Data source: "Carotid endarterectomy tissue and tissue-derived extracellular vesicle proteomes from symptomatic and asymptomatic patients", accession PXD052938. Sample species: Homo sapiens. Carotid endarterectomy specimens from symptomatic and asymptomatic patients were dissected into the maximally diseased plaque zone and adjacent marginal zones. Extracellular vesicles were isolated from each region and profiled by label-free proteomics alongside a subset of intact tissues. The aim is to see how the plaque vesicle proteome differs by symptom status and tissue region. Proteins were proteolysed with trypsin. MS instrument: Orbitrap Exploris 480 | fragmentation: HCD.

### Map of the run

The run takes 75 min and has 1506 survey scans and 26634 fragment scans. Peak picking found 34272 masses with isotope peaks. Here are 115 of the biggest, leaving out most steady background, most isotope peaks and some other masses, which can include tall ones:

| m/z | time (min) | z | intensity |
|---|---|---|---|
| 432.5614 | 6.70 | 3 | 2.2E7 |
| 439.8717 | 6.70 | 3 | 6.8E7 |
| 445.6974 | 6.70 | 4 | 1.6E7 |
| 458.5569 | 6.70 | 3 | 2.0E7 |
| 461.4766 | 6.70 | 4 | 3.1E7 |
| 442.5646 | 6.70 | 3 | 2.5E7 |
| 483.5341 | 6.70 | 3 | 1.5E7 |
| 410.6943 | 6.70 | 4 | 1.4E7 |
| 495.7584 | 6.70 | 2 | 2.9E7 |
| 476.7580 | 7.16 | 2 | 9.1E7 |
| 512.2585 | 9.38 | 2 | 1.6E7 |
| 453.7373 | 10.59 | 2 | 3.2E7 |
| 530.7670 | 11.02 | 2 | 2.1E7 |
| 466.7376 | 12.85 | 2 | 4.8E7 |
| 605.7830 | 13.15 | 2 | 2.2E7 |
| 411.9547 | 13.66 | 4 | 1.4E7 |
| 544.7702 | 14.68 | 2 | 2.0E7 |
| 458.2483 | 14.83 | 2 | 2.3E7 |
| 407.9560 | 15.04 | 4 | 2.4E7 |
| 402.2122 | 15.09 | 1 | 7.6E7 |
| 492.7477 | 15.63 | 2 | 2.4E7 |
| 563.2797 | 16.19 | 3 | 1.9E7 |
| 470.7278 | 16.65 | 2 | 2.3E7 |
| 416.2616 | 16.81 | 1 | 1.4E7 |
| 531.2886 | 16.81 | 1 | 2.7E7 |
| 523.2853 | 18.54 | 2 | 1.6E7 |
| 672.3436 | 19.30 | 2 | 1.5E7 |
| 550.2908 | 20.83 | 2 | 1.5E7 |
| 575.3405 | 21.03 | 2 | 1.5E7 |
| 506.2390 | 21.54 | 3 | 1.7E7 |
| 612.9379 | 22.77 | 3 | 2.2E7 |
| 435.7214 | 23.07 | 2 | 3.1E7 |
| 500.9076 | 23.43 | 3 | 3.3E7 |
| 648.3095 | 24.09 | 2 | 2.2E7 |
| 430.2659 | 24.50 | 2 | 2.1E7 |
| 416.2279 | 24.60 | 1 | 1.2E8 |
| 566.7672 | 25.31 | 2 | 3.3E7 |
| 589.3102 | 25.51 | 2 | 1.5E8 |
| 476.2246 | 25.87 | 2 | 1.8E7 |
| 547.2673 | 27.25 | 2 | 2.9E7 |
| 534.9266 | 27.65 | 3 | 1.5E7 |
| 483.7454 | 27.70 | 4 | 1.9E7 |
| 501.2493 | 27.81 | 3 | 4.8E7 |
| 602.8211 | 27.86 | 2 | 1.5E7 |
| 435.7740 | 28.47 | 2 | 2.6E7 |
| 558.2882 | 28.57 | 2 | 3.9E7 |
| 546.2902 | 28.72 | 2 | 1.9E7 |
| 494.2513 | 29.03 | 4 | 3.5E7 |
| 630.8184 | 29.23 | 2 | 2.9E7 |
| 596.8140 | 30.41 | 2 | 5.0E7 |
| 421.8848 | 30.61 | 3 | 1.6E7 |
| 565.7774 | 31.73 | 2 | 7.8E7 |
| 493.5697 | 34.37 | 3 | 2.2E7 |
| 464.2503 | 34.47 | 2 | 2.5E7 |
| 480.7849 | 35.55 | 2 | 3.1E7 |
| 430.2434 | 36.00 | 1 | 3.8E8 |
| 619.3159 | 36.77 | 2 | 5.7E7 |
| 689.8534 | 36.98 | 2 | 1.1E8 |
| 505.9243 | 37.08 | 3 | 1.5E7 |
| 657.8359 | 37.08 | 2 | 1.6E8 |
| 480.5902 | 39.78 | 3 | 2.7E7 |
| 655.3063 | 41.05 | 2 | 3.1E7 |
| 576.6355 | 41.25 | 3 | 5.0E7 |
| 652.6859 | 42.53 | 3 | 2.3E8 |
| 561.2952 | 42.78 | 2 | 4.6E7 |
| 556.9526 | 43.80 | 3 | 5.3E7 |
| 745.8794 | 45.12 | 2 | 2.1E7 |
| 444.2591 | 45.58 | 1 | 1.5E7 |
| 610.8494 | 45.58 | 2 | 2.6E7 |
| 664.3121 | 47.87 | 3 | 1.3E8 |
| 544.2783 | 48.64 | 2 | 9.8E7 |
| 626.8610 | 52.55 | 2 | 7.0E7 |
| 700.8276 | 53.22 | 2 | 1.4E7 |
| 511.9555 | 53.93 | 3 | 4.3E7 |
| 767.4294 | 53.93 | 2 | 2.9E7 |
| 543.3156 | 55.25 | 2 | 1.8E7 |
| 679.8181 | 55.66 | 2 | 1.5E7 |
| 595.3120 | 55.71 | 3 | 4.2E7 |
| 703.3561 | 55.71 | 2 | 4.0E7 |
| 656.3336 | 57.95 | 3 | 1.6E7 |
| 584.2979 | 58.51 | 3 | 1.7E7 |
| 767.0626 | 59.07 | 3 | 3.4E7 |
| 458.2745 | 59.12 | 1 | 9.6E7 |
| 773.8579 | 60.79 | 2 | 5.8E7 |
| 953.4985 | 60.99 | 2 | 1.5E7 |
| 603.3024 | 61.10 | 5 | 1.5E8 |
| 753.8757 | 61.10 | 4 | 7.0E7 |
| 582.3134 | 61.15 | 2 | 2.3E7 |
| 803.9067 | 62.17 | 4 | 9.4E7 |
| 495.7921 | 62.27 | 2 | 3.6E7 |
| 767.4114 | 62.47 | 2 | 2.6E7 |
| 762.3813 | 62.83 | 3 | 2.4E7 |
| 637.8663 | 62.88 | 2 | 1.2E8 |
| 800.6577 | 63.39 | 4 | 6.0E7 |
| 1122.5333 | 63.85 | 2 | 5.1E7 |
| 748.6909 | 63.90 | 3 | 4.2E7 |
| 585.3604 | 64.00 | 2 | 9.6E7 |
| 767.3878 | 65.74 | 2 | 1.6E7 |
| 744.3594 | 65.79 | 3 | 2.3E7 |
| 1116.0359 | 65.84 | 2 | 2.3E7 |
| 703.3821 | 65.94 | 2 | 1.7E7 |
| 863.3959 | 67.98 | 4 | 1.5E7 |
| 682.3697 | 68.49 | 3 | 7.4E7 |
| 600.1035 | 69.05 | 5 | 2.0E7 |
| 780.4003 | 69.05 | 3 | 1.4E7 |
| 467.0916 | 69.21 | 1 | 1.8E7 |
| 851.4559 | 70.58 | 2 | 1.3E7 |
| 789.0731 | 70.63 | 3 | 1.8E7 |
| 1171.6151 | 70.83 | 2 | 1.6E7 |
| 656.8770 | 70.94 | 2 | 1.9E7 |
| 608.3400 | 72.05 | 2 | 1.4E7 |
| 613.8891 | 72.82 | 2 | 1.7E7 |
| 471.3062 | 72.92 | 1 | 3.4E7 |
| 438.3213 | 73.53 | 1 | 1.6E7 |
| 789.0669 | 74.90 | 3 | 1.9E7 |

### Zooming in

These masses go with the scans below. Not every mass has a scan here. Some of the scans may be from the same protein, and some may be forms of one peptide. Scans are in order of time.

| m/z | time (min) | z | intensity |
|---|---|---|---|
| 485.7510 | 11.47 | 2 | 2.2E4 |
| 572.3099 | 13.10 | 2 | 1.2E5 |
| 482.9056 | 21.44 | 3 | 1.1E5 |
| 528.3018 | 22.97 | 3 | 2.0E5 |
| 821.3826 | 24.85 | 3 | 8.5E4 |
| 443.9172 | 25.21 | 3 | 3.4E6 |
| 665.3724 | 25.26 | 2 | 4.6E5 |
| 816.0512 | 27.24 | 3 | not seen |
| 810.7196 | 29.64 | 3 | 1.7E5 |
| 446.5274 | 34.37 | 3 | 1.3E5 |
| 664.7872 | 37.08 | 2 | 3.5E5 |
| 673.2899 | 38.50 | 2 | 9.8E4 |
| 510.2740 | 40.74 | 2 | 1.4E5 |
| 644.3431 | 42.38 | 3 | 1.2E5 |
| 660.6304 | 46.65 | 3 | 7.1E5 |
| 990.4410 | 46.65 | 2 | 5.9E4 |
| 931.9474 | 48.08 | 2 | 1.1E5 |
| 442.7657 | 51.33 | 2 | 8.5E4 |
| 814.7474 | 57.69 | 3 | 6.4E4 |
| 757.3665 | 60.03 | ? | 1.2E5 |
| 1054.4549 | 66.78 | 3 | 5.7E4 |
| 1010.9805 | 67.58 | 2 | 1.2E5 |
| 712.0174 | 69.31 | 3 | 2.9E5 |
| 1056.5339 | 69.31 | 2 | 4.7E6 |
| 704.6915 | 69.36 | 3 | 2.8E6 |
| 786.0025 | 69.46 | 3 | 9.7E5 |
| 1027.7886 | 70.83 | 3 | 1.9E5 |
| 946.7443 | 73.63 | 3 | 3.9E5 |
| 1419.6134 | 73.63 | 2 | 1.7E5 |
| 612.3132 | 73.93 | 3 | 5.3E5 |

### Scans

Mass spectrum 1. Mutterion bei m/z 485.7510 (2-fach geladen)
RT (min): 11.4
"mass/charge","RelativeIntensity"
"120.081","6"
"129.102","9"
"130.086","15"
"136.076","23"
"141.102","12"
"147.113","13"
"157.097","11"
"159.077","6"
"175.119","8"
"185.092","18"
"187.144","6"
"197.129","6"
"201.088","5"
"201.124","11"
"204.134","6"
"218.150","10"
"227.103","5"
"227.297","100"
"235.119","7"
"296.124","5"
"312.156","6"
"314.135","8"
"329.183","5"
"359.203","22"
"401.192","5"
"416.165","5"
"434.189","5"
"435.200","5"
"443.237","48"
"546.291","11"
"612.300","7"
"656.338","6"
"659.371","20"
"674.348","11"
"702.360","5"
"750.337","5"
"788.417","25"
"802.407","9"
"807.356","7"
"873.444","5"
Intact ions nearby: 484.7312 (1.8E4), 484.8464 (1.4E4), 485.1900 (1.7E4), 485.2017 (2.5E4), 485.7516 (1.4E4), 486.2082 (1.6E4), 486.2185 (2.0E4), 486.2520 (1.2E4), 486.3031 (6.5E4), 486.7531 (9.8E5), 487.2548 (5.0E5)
Candidate sequences: {"PAQSLDPSR": "firm"}
Peak assignments:
141.102 a2
175.119 y1
359.203 y3
612.300 b6
656.338 y6-H2O
674.348 y6
802.407 y7
873.444 y8

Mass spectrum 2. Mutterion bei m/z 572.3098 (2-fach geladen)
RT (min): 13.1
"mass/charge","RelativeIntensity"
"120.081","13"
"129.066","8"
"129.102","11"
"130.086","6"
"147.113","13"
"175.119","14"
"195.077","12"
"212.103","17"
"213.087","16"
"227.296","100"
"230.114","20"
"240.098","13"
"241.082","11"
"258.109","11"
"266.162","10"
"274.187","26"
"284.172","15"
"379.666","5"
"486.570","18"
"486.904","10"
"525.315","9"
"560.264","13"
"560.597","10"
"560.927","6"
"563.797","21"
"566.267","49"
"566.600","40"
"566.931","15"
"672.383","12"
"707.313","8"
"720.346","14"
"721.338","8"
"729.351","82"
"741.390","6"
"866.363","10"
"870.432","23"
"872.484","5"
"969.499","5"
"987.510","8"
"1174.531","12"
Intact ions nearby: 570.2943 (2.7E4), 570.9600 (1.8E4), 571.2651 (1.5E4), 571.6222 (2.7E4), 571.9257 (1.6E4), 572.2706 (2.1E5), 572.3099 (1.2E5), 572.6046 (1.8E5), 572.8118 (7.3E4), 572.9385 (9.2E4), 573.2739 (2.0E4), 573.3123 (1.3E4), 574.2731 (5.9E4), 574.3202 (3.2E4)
Candidate sequences: {"RDVAVAEEVR": "firm"}
Peak assignments:
175.119 y1
274.187 y2
563.797 precursor-NH3^2+
741.390 b7
870.432 b8
872.484 y8
969.499 b9
987.510 y9

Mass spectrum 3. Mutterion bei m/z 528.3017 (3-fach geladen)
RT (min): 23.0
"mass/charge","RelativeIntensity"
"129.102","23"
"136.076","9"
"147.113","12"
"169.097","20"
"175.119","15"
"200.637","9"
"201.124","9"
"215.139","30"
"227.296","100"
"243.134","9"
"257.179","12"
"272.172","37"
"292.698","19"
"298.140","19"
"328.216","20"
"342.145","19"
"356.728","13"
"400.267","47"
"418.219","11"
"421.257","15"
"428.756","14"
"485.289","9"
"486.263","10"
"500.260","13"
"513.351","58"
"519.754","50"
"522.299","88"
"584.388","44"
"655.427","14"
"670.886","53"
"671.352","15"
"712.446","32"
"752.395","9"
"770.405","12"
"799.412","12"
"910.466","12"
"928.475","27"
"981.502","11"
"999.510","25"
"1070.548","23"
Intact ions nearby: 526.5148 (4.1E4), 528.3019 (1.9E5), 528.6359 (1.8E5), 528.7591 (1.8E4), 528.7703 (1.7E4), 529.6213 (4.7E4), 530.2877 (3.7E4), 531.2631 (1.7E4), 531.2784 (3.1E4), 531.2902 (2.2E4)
Candidate sequences: {"ELLREETGAALKPR": "firm"}
Peak assignments:
175.119 y1
200.637 y3^2+
215.139 a2
243.134 b2
257.179 y4^2+
272.172 y2
292.698 y5^2+
328.216 y6^2+
356.728 y7^2+
400.267 y3
485.289 y13^3+
500.260 b9^2+
513.351 y4
522.299 precursor-H2O^3+
584.388 y5
655.427 y6
670.886 y12^2+
712.446 y7
752.395 b6-H2O
770.405 b6
910.466 b8-H2O
928.475 b8
981.502 b9-H2O
999.510 b9
1070.548 b10

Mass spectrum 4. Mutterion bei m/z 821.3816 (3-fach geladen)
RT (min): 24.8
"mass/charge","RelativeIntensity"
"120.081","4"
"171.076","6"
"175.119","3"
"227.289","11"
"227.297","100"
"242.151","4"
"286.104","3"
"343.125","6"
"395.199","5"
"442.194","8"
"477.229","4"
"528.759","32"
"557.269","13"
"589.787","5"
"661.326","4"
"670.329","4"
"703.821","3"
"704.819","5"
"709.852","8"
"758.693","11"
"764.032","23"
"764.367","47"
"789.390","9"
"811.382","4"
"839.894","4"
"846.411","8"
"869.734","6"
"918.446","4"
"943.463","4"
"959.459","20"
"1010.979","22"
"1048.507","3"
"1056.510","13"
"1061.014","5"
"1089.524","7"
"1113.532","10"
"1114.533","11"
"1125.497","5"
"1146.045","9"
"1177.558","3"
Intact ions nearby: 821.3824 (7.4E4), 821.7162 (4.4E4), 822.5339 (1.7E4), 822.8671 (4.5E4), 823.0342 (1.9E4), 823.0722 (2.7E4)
Candidate sequences: {"GDP[+15.9949]GVGERGPP[+15.9949]GP[+15.9949]QGPP[+15.9949]GP[+15.9949]P[+15.9949]GPSFR": "speculative", "GDP[+15.9949]GVGERGPP[+15.9949]GP[+15.9949]QGPP[+15.9949]GPP[+15.9949]GP[+15.9949]SFR": "speculative", "GDP[+15.9949]GVGERGP[+15.9949]P[+15.9949]GPQGPP[+15.9949]GP[+15.9949]P[+15.9949]GPSFR": "speculative", "GDP[+15.9949]GVGERGP[+15.9949]P[+15.9949]GPQGPP[+15.9949]GPP[+15.9949]GP[+15.9949]SFR": "speculative"}
Peak assignments (best match):
120.081 immonium F
175.119 y1
286.104 b3
343.125 b4
395.199 y7^2+
442.194 b5
528.759 y10^2+
557.269 y11^2+
703.821 b15^2+
764.032 y23^3+
764.367 y23^3+ isotope
789.390 y7
811.382 y16^2+
839.894 y17^2+
846.411 y8
959.459 y9
1010.979 y20^2+
1056.510 y10
1113.532 y11
1114.533 y11 isotope

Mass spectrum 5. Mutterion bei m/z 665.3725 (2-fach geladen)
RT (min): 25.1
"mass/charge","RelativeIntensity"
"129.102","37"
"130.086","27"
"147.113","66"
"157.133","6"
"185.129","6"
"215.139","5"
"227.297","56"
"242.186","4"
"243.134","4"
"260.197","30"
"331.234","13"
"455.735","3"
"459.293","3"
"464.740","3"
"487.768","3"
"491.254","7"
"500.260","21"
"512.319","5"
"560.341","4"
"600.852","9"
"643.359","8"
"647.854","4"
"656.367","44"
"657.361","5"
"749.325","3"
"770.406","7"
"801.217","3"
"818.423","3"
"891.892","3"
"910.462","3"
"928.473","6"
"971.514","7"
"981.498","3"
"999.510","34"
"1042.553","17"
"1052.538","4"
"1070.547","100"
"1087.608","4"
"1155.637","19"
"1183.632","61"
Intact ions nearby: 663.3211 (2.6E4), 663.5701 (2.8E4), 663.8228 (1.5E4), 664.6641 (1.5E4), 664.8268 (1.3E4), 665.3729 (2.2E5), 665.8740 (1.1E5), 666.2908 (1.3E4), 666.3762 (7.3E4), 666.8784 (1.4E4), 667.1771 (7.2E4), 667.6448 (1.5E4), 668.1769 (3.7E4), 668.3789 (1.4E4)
Compared with scan 3, the neutral mass is about 253.15 Da lighter. Recurring here: that scan's b2, b6, b8, b9, b9^2+ and b10. Moved by the same mass: scan 3's y3 to 147.113 (y1 here), y4 to 260.197 (y2 here), y5 to 331.234 (y3 here), y7 to 459.293 (y5 here).
Candidate sequences: {"ELLREETGAALK": "firm"}
Peak assignments:
129.102 y1-H2O
130.086 y1-NH3
147.113 y1
157.133 internal AL-CO
185.129 internal AL
215.139 a2
242.186 y2-H2O
243.134 b2
260.197 y2
331.234 y3
455.735 b8-H2O^2+
459.293 y5
464.740 b8^2+
487.768 y9^2+
491.254 b9-H2O^2+
500.260 b9^2+
512.319 b4
560.341 y6
600.852 y11^2+
656.367 precursor-H2O^2+
770.406 b6
818.423 y8
910.462 b8-H2O
928.473 b8
971.514 a9
981.498 b9-H2O
999.510 b9
1042.553 a10
1052.538 b10-H2O
1070.547 b10
1087.608 y10
1155.637 a11
1183.632 b11

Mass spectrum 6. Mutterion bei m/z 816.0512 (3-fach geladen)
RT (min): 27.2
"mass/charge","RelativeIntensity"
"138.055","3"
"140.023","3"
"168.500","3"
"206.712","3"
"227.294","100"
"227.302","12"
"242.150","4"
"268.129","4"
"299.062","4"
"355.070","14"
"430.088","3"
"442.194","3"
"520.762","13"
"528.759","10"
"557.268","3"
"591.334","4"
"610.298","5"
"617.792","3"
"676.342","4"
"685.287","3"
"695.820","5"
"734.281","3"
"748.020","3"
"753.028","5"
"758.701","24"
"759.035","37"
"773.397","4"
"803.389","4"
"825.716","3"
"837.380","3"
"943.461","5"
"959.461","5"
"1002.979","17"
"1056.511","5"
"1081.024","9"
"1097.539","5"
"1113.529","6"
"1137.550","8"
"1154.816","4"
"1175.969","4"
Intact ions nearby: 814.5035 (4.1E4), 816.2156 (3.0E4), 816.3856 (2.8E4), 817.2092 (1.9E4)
Candidate sequences: {"GDP[+15.9949]GVGERGPP[+15.9949]GPQGP[+15.9949]P[+15.9949]GPP[+15.9949]GPSFR": "speculative"}
Peak assignments:
268.129 internal GPP[+15.9949]
442.194 b5
528.759 y10^2+
557.268 y11^2+
676.342 y6
695.820 b15^2+
758.701 y23^3+
759.035 y23^3+ isotope
773.397 y7
803.389 y16^2+
837.380 b18^2+
943.461 y9
1002.979 y20^2+
1056.511 y10
1081.024 y22^2+
1113.529 y11
1137.550 y23^2+

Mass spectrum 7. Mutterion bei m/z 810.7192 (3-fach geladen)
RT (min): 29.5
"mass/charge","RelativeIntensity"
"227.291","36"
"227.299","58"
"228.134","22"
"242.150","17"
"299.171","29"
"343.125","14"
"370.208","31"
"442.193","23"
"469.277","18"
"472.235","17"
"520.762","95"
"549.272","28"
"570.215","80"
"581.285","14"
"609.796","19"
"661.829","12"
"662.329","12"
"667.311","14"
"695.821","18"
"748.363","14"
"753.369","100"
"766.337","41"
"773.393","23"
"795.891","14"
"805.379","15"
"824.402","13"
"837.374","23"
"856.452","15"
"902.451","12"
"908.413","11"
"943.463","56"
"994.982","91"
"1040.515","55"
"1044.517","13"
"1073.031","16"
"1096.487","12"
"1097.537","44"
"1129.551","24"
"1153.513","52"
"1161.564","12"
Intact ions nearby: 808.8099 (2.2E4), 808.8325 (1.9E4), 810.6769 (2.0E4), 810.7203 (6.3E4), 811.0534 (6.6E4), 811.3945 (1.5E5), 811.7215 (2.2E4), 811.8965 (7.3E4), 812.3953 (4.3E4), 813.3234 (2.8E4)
Candidate sequences: {"GDP[+15.9949]GVGERGPP[+15.9949]GPQGPP[+15.9949]GPP[+15.9949]GPSFR": "speculative"}
Peak assignments:
343.125 b4
442.193 b5
472.235 y9^2+
520.762 y10^2+
549.272 y11^2+
661.829 y13^2+
662.329 y13^2+ isotope
667.311 b14^2+
695.821 b15^2+
753.369 y23^3+
773.393 y7
943.463 y9
994.982 y20^2+
1040.515 y10
1044.517 y21^2+
1073.031 y22^2+
1097.537 y11
1129.551 y23^2+

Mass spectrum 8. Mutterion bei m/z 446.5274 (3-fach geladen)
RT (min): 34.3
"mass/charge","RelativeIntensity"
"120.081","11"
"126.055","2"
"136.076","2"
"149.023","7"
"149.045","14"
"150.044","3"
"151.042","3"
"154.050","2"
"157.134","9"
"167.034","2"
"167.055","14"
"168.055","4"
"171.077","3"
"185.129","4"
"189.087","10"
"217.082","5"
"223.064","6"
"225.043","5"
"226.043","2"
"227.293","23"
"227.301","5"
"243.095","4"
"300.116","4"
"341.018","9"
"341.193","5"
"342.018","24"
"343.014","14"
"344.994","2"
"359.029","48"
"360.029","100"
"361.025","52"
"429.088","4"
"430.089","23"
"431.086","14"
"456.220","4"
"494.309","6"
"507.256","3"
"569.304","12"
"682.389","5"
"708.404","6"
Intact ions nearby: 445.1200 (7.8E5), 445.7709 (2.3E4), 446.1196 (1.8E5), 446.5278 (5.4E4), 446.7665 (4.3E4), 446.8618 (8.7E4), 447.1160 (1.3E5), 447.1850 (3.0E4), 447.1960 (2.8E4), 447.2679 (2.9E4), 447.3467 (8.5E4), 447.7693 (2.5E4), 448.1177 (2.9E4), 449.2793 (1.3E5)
Candidate sequences: no peptide assigned

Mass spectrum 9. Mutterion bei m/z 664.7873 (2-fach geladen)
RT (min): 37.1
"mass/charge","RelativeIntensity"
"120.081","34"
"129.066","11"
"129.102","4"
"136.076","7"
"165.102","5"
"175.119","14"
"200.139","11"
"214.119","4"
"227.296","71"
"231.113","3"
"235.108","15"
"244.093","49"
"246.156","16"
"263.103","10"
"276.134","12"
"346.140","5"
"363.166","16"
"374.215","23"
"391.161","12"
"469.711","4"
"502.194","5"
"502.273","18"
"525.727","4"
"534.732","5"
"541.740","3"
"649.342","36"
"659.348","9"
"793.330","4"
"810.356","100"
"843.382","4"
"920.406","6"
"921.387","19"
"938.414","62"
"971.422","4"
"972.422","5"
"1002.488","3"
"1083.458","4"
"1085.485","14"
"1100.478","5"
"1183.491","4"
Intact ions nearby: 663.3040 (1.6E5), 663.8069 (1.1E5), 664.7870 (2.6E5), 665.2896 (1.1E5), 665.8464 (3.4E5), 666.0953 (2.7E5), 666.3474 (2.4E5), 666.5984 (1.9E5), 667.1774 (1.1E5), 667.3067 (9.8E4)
Candidate sequences: {"GADFQC[+57.0215]FQ[+0.9840]QAR": "tentative", "GADFQ[+0.9840]C[+57.0215]FQQAR": "speculative"}
Peak assignments (best match):
120.081 immonium F
129.066 b2
175.119 y1
235.108 internal DF-CO
244.093 b3
246.156 y2
263.103 internal DF
276.134 internal FQ
363.166 a4
374.215 y3
391.161 b4
469.711 y7^2+
502.194 b5-NH3
534.732 y8-NH3^2+
793.330 y6-NH3
810.356 y6
921.387 y7-NH3
938.414 y7
1085.485 y8
1183.491 y9-NH3

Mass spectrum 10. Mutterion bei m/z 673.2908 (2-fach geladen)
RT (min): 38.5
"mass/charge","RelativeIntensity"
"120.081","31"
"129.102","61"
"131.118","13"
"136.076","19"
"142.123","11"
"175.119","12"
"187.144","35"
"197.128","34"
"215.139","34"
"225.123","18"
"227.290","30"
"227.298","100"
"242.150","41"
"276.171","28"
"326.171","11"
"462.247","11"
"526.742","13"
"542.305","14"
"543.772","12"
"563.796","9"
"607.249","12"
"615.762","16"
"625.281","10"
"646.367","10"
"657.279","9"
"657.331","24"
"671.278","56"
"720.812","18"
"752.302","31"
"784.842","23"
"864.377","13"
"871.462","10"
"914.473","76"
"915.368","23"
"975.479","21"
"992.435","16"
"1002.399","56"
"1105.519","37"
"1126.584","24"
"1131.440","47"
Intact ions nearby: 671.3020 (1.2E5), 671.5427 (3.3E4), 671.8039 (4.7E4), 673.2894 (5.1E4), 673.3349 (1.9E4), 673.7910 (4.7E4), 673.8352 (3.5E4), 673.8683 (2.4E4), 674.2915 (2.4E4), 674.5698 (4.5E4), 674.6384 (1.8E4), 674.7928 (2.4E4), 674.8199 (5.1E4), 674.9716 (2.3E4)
Candidate sequences: no peptide assigned

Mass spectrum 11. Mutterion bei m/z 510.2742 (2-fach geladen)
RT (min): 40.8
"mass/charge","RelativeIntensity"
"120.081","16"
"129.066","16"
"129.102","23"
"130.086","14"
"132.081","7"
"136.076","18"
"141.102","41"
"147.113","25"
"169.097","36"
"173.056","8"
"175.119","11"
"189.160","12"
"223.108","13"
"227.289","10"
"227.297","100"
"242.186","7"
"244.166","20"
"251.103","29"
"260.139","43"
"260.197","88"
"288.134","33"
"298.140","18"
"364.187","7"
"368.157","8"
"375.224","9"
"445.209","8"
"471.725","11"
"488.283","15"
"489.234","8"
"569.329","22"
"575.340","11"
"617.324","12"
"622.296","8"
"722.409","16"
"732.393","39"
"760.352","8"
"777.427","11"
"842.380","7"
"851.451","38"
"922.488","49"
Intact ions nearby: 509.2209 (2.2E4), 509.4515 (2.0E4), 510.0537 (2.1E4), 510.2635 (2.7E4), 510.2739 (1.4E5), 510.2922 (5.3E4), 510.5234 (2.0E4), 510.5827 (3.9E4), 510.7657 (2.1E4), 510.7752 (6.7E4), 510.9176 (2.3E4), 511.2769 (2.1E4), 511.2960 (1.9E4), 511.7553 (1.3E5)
Candidate sequences: {"VD[-18.0106]TFLDSLK": "tentative", "VDT[-18.0106]FLDSLK": "tentative"}
Peak assignments (best match):
120.081 immonium F
129.102 y1-H2O
130.086 y1-NH3
147.113 y1
169.097 a2
242.186 y2-H2O
260.197 y2
298.140 b3
445.209 b4
575.340 y5
722.409 y6
760.352 b7

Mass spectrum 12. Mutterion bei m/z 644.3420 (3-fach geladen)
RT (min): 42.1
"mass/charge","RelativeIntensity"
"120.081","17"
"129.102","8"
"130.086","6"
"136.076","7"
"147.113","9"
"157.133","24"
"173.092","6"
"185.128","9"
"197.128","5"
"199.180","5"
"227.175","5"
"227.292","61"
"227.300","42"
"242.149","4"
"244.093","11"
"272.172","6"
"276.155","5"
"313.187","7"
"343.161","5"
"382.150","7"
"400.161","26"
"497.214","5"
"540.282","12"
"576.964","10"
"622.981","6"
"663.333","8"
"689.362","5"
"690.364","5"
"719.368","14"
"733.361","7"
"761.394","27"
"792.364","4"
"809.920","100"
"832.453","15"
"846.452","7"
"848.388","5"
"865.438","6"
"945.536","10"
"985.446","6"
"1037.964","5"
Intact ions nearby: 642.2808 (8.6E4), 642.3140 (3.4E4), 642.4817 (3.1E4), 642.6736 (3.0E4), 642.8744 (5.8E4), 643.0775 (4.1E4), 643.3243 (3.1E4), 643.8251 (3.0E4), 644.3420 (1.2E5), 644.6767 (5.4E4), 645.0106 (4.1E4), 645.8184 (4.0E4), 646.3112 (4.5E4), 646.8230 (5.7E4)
Candidate sequences: {"ALQPPVVQLHDSNPYPR": "firm"}
Peak assignments:
136.076 immonium Y
157.133 a2
185.128 b2
272.172 y2
313.187 b3
540.282 y14^3+
663.333 y11^2+
733.361 y6
761.394 y13^2+
809.920 y14^2+
848.388 y7
865.438 y15-NH3^2+
985.446 y8

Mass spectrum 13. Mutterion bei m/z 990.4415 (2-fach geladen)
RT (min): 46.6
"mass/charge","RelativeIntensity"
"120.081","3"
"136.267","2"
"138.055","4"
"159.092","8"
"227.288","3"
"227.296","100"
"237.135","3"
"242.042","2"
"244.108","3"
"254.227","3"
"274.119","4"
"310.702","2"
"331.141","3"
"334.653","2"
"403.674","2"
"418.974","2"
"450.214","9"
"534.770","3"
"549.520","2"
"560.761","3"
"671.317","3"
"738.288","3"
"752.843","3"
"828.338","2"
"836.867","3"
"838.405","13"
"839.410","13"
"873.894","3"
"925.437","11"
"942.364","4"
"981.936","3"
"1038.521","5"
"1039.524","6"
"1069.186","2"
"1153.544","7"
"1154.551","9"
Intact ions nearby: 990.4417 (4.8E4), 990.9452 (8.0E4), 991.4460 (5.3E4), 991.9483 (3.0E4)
Candidate sequences: {"FSGWYDADLSPAGHEEAK": "good"}
Peak assignments:
120.081 immonium F
159.092 immonium W
274.119 b3-H2O
331.141 internal SGW
738.288 b6-H2O
838.405 y8
839.410 y8 isotope
925.437 y9
942.364 b8
981.936 precursor-NH3^2+
1038.521 y10
1039.524 y10 isotope
1153.544 y11
1154.551 y11 isotope

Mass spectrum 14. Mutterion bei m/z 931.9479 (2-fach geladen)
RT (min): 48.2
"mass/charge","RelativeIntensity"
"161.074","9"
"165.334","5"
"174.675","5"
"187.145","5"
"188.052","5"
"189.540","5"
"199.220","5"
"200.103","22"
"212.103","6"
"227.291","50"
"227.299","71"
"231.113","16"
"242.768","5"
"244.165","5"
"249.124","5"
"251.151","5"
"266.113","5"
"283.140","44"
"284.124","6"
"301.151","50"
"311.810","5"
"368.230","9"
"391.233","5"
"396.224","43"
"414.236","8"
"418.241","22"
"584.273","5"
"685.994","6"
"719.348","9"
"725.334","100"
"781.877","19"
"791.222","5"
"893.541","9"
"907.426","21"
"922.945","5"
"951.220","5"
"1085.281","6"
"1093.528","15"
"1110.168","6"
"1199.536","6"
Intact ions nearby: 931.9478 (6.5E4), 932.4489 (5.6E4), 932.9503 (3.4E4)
Candidate sequences: {"AQTLPGSDSVSTWDGSVR": "good"}
Peak assignments:
200.103 b2
283.140 b3-H2O
284.124 b3-NH3
301.151 b3
396.224 b4-H2O
414.236 b4
418.241 y4
719.348 y6
725.334 y14^2+
781.877 y15^2+
907.426 y8
922.945 precursor-H2O^2+
1093.528 y10

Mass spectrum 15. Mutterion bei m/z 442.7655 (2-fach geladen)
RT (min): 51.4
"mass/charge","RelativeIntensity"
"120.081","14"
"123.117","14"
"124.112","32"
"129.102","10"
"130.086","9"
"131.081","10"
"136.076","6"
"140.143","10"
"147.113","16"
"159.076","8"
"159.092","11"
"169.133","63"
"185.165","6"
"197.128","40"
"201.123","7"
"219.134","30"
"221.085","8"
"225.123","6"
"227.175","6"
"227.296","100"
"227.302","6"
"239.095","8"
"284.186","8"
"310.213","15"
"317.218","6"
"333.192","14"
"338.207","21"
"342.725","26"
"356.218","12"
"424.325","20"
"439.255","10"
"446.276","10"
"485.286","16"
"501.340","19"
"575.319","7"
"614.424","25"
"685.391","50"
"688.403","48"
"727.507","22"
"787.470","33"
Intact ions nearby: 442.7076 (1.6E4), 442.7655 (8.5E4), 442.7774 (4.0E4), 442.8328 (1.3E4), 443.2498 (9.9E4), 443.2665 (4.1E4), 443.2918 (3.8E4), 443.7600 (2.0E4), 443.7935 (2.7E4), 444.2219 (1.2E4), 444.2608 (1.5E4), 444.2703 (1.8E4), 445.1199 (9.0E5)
Candidate sequences: {"PVIELWK": "firm"}
Peak assignments:
129.102 y1-H2O
130.086 y1-NH3
147.113 y1
159.092 immonium W
169.133 a2
197.128 b2
310.213 b3
333.192 y2
338.207 internal IEL-H2O
356.218 internal IEL
439.255 b4
446.276 y3
575.319 y4
688.403 y5
787.470 y6

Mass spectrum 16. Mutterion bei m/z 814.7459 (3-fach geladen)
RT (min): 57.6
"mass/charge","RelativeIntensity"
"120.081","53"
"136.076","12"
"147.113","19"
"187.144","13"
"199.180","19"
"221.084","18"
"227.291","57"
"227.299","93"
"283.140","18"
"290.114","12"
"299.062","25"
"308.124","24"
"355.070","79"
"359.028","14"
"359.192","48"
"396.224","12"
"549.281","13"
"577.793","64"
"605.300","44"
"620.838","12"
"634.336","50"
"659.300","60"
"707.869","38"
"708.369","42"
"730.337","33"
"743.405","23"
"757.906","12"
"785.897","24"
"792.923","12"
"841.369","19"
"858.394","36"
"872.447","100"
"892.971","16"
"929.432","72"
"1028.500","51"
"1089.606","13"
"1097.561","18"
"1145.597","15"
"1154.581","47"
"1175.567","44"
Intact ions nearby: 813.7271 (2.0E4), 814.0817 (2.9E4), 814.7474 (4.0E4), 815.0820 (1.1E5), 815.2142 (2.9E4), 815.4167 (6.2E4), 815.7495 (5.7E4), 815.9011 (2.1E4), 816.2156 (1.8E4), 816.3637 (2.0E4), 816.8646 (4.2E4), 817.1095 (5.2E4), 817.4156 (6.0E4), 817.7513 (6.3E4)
Candidate sequences: {"SSRGLELEPGAGLFVAQAGGADPDK": "firm"}
Peak assignments:
120.081 immonium F
147.113 y1
283.140 internal PGAG
359.192 y3
396.224 internal PGAGL
549.281 b11^2+
577.793 b12^2+
634.336 b13^2+
659.300 y7
707.869 b14^2+
708.369 b14^2+ isotope
730.337 y8
743.405 b7
785.897 y17^2+
792.923 b16^2+
841.369 y9-NH3
858.394 y9
872.447 b8
929.432 y10
1028.500 y11
1097.561 b11
1154.581 b12
1175.567 y12

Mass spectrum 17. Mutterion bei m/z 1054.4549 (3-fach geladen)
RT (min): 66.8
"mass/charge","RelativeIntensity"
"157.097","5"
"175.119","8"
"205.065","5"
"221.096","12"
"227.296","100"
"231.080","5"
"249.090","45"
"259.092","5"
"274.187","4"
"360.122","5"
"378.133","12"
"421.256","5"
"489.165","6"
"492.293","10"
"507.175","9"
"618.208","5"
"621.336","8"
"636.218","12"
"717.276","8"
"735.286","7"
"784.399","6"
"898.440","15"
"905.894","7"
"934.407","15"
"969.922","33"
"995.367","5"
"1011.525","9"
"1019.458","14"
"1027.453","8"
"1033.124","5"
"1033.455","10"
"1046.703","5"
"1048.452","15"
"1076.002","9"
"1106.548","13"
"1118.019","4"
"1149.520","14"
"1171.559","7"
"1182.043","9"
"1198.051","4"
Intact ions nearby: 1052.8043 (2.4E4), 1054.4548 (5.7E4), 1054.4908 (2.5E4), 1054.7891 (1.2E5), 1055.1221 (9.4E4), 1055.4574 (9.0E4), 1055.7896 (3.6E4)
Candidate sequences: {"M[+15.9949]TEEEVEM[+15.9949]LVAGHEDSNGC[+57.0215]INYEAFVR": "firm"}
Peak assignments:
175.119 y1
221.096 a2
231.080 b2-H2O
249.090 b2
259.092 internal EE
274.187 y2
360.122 b3-H2O
378.133 b3
421.256 y3
489.165 b4-H2O
492.293 y4
507.175 b4
618.208 b5-H2O
621.336 y5
636.218 b5
717.276 b6-H2O
735.286 b6
784.399 y6
898.440 y7
905.894 y15^2+
934.407 y16^2+
969.922 y17^2+
1011.525 y8
1019.458 y18^2+
1033.124 precursor-CH4SO^3+
1033.455 precursor-CH4SO^3+ isotope
1048.452 precursor-H2O^3+
1076.002 y19^2+
1149.520 y20^2+
1171.559 y9

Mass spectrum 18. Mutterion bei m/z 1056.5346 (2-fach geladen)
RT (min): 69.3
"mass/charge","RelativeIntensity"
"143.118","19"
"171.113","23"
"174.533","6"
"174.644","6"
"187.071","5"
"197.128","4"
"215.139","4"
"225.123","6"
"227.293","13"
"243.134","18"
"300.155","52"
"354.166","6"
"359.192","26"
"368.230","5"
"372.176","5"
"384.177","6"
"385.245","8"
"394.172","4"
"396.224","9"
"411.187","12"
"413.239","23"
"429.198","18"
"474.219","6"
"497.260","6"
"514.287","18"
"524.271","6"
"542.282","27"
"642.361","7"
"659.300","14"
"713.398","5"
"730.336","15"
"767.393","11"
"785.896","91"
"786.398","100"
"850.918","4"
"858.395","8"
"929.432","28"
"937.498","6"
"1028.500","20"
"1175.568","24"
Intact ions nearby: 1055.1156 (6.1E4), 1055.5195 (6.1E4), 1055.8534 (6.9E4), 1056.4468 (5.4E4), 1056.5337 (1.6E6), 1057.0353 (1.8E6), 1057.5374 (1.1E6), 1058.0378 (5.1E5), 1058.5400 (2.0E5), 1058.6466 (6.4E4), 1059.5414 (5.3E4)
Compared with scan 16, this peptide measures about 330.16 Da lighter. Shared peaks include that scan's y3, y7, y8, y9, y10, y11, y12 and y17^2+. Shifted by that mass: that scan's b7 to 413.239 (b4 here), b8 to 542.282 (b5 here), b11 to 767.393 (b8 here).
Candidate sequences: {"GLELEPGAGLFVAQAGGADPDK": "firm"}
Peak assignments:
143.118 a2
171.113 b2
187.071 internal AD
215.139 internal LE-CO
225.123 internal LE-H2O
243.134 internal LE
300.155 b3
354.166 internal ELE-H2O
359.192 y3
372.176 internal ELE
385.245 a4
396.224 internal PGAGL
413.239 b4
474.219 y4
514.287 a5
524.271 b5-H2O
542.282 b5
659.300 y7
730.336 y8
767.393 b8
785.896 y17^2+
786.398 y17^2+ isotope
858.395 y9
929.432 y10
937.498 b10
1028.500 y11
1175.568 y12

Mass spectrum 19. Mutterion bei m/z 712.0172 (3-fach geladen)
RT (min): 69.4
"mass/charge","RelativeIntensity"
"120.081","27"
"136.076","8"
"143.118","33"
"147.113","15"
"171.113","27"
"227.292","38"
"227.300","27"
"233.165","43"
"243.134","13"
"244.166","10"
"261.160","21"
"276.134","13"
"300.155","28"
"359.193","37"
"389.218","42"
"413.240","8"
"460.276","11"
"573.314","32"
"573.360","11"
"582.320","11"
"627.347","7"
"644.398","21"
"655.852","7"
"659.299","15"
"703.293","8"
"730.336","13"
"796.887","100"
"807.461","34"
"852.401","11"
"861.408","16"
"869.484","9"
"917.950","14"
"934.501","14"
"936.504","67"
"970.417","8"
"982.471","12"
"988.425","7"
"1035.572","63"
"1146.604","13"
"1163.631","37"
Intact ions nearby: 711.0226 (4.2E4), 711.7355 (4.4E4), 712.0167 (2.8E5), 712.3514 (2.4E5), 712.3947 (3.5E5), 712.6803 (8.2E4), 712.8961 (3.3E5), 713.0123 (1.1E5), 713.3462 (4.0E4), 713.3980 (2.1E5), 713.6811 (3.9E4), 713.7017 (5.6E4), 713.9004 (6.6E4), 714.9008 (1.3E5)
Candidate sequences: {"GLELEPGAGLFVAQAGGADPDK plus a sodium ion in place of a proton (+21.982 Da), site not determined": "tentative"}
Peak assignments:
120.081 immonium F
143.118 a2
147.113 y1
171.113 b2
300.155 b3
359.193 y3
389.218 internal AGLF
413.240 b4
659.299 y7
730.336 y8
852.401 y18-H2O^2+
861.408 y18^2+
917.950 y19^2+
982.471 y20^2+

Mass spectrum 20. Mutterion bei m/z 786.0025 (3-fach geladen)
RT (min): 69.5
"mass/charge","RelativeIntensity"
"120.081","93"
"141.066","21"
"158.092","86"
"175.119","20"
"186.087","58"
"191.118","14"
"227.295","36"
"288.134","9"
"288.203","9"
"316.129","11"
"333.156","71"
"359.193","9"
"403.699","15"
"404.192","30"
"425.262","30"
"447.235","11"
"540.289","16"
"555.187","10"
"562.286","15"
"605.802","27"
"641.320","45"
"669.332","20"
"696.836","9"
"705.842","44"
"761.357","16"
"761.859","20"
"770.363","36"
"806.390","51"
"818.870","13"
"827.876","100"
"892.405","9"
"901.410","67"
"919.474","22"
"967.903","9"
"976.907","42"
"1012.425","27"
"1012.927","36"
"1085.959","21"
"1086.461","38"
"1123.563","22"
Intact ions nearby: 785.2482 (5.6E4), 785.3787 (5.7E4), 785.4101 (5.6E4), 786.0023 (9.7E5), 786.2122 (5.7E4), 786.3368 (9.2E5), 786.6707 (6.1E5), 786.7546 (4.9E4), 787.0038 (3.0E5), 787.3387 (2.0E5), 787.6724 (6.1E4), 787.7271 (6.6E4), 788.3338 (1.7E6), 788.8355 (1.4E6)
Candidate sequences: {"NAFAC[+47.9847]FDEEASGFIHEDHLR": "good"}
Peak assignments:
120.081 immonium F
158.092 a2
175.119 y1
186.087 b2
288.203 y2
316.129 b3-NH3
333.156 b3
403.699 y6^2+
404.192 b4
425.262 y3
540.289 y4
555.187 b5
562.286 y9^2+
605.802 y10^2+
641.320 y11^2+
669.332 y5
696.836 y12-H2O^2+
705.842 y12^2+
761.357 y13-H2O^2+
761.859 y13-H2O^2+ isotope
770.363 y13^2+
806.390 y6
818.870 y14-H2O^2+
827.876 y14^2+
892.405 y15-H2O^2+
901.410 y15^2+
919.474 y7
967.903 y16-H2O^2+
976.907 y16^2+
1012.425 y17^2+
1012.927 y17^2+ isotope
1085.959 y18^2+
1086.461 y18^2+ isotope
1123.563 y9

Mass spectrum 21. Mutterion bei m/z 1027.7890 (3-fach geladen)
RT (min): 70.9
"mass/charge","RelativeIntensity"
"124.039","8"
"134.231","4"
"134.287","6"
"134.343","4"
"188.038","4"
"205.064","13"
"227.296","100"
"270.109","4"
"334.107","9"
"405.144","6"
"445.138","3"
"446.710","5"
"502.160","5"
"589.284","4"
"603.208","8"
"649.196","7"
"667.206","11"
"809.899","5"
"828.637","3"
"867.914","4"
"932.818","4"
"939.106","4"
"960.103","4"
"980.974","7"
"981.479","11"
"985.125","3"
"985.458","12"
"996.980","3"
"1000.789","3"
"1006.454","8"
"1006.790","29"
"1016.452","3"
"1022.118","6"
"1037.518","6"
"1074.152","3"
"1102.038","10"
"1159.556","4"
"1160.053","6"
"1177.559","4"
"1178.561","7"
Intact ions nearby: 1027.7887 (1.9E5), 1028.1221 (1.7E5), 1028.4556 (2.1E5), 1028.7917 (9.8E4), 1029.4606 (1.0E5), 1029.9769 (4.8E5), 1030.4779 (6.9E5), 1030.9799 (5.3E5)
Candidate sequences: {"GM[+15.9949]EADM[+15.9949]PDEINIDELLELESEEERSR": "good"}
Peak assignments:
205.064 b2
270.109 b3-CH4SO
334.107 b3
405.144 b4
446.710 y7^2+
502.160 b5-H2O
603.208 b6-CH4SO
649.196 b6-H2O
667.206 b6
809.899 y13^2+
980.974 y16^2+
981.479 y16^2+ isotope
1006.454 precursor-CH4SO^3+
1006.790 precursor-CH4SO^3+ isotope
1022.118 precursor-NH3^3+
1037.518 y17^2+
1102.038 y18^2+
1159.556 y19^2+
1160.053 y19^2+ isotope

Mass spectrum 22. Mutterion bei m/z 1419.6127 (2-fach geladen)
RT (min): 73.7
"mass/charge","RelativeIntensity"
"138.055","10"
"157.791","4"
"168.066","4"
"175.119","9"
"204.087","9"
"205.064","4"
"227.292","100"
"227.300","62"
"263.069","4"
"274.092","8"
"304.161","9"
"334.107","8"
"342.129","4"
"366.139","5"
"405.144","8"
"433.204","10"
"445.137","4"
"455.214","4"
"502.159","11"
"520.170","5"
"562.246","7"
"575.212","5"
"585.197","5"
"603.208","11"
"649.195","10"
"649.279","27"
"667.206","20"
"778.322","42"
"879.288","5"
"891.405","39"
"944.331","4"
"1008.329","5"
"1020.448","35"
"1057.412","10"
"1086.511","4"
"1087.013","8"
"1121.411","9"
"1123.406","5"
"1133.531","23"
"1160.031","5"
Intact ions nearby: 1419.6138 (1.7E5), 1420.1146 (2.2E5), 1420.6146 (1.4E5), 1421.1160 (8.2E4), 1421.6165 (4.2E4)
Compared with scan 21, this peptide measures about 243.13 Da lighter. Recurring here: scan 21's b2, b3, b4 and b6.
Candidate sequences: {"GM[+15.9949]EADM[+15.9949]PDEINIDELLELESEEER": "firm"}
Peak assignments:
175.119 y1
205.064 b2
263.069 internal DM[+15.9949]
304.161 y2
334.107 b3
342.129 internal PDE
405.144 b4
433.204 y3
455.214 internal PDEI
502.159 b5-H2O
520.170 b5
562.246 y4
603.208 b6-CH4SO
649.195 b6-H2O
649.279 y5
667.206 b6
778.322 y6
879.288 b8
891.405 y7
944.331 b9-CH4SO
1008.329 b9
1020.448 y8
1057.412 b10-CH4SO
1086.511 y18^2+
1087.013 y18^2+ isotope
1121.411 b10
1133.531 y9
1160.031 y19^2+

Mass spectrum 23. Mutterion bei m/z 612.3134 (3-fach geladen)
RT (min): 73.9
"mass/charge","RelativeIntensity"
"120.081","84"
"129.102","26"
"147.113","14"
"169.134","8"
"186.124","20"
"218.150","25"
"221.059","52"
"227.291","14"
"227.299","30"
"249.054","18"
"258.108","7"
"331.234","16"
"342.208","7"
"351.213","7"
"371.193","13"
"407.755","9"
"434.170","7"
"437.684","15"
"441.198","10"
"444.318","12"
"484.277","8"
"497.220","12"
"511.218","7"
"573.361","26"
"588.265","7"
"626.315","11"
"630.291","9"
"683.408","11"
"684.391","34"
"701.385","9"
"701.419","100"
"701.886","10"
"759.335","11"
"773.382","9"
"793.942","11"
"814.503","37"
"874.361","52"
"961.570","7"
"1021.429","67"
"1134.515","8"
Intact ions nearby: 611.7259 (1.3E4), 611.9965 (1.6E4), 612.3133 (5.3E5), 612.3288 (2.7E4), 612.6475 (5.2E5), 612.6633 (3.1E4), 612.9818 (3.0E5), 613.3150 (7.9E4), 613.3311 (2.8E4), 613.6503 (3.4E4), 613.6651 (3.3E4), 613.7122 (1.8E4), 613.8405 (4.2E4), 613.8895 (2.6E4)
Candidate sequences: not identified

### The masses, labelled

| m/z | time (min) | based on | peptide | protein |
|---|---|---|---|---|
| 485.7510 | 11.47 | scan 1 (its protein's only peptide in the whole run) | PAQSLDPSR | PPP1R12C (rests on one peptide) |
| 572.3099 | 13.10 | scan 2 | RDVAVAEEVR | FBLIM1 |
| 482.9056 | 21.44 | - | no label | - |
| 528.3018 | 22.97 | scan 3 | ELLREETGAALKPR | COL18A1 |
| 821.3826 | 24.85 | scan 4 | GDP[+15.9949]GVGERGPP[+15.9949]GP[+15.9949]QGPP[+15.9949]GP[+15.9949]P[+15.9949]GPSFR (only a guess) | COL18A1, if the peptide is right |
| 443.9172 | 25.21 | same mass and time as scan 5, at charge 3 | ELLREETGAALK | COL18A1 |
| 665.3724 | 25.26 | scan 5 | ELLREETGAALK | COL18A1 |
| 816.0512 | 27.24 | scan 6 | GDP[+15.9949]GVGERGPP[+15.9949]GPQGP[+15.9949]P[+15.9949]GPP[+15.9949]GPSFR (only a guess) | COL18A1, if the peptide is right |
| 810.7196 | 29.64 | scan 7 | GDP[+15.9949]GVGERGPP[+15.9949]GPQGPP[+15.9949]GPP[+15.9949]GPSFR (only a guess) | COL18A1, if the peptide is right |
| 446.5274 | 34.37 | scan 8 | no label | - |
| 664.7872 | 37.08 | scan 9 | GADFQC[+57.0215]FQ[+0.9840]QAR (only a guess) | COL18A1, if the peptide is right |
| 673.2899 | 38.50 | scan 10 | no label | - |
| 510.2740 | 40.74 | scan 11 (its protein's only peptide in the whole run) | VD[-18.0106]TFLDSLK (site uncertain) | DNAH17 (rests on one peptide) |
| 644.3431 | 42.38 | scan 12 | ALQPPVVQLHDSNPYPR | COL18A1 |
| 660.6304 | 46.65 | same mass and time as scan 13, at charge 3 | FSGWYDADLSPAGHEEAK | PGAM1 |
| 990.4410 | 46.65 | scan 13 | FSGWYDADLSPAGHEEAK | PGAM1 |
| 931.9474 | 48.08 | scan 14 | AQTLPGSDSVSTWDGSVR | COL18A1 |
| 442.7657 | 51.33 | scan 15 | PVIELWK | PID1 |
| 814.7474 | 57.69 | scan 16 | SSRGLELEPGAGLFVAQAGGADPDK | COL18A1 |
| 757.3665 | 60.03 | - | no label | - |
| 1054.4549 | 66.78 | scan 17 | M[+15.9949]TEEEVEM[+15.9949]LVAGHEDSNGC[+57.0215]INYEAFVR | MYL6 |
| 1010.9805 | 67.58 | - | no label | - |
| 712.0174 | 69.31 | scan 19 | GLELEPGAGLFVAQAGGADPDK and a sodium ion in place of a proton (+21.982 Da), position not fixed by the fragments (only a guess) | COL18A1, if the peptide is right |
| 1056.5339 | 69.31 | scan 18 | GLELEPGAGLFVAQAGGADPDK | COL18A1 |
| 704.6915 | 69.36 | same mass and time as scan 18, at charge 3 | GLELEPGAGLFVAQAGGADPDK | COL18A1 |
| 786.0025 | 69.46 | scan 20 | NAFAC[+47.9847]FDEEASGFIHEDHLR | MYL9 |
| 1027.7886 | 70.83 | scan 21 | GM[+15.9949]EADM[+15.9949]PDEINIDELLELESEEERSR | PPP1R14A |
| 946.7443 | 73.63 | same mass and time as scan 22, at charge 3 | GM[+15.9949]EADM[+15.9949]PDEINIDELLELESEEER | PPP1R14A |
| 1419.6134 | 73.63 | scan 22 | GM[+15.9949]EADM[+15.9949]PDEINIDELLELESEEER | PPP1R14A |
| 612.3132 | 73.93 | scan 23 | no label | - |

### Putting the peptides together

- Scans 3, 5, 12, 14, 16 and 18: 6 peptides of Collagen alpha-1(XVIII) chain (COL18A1, P39060). These scans cover residues 606-630, 675-688, 725-742 and 1504-1520 of its 1754 residues. Scans 4, 6, 7, 9 and 19 may belong here too.
- Scans 21 and 22: 2 peptides of Protein phosphatase 1 regulatory subunit 14A (PPP1R14A, Q96A00). These scans cover residues 66-91 of its 147 residues.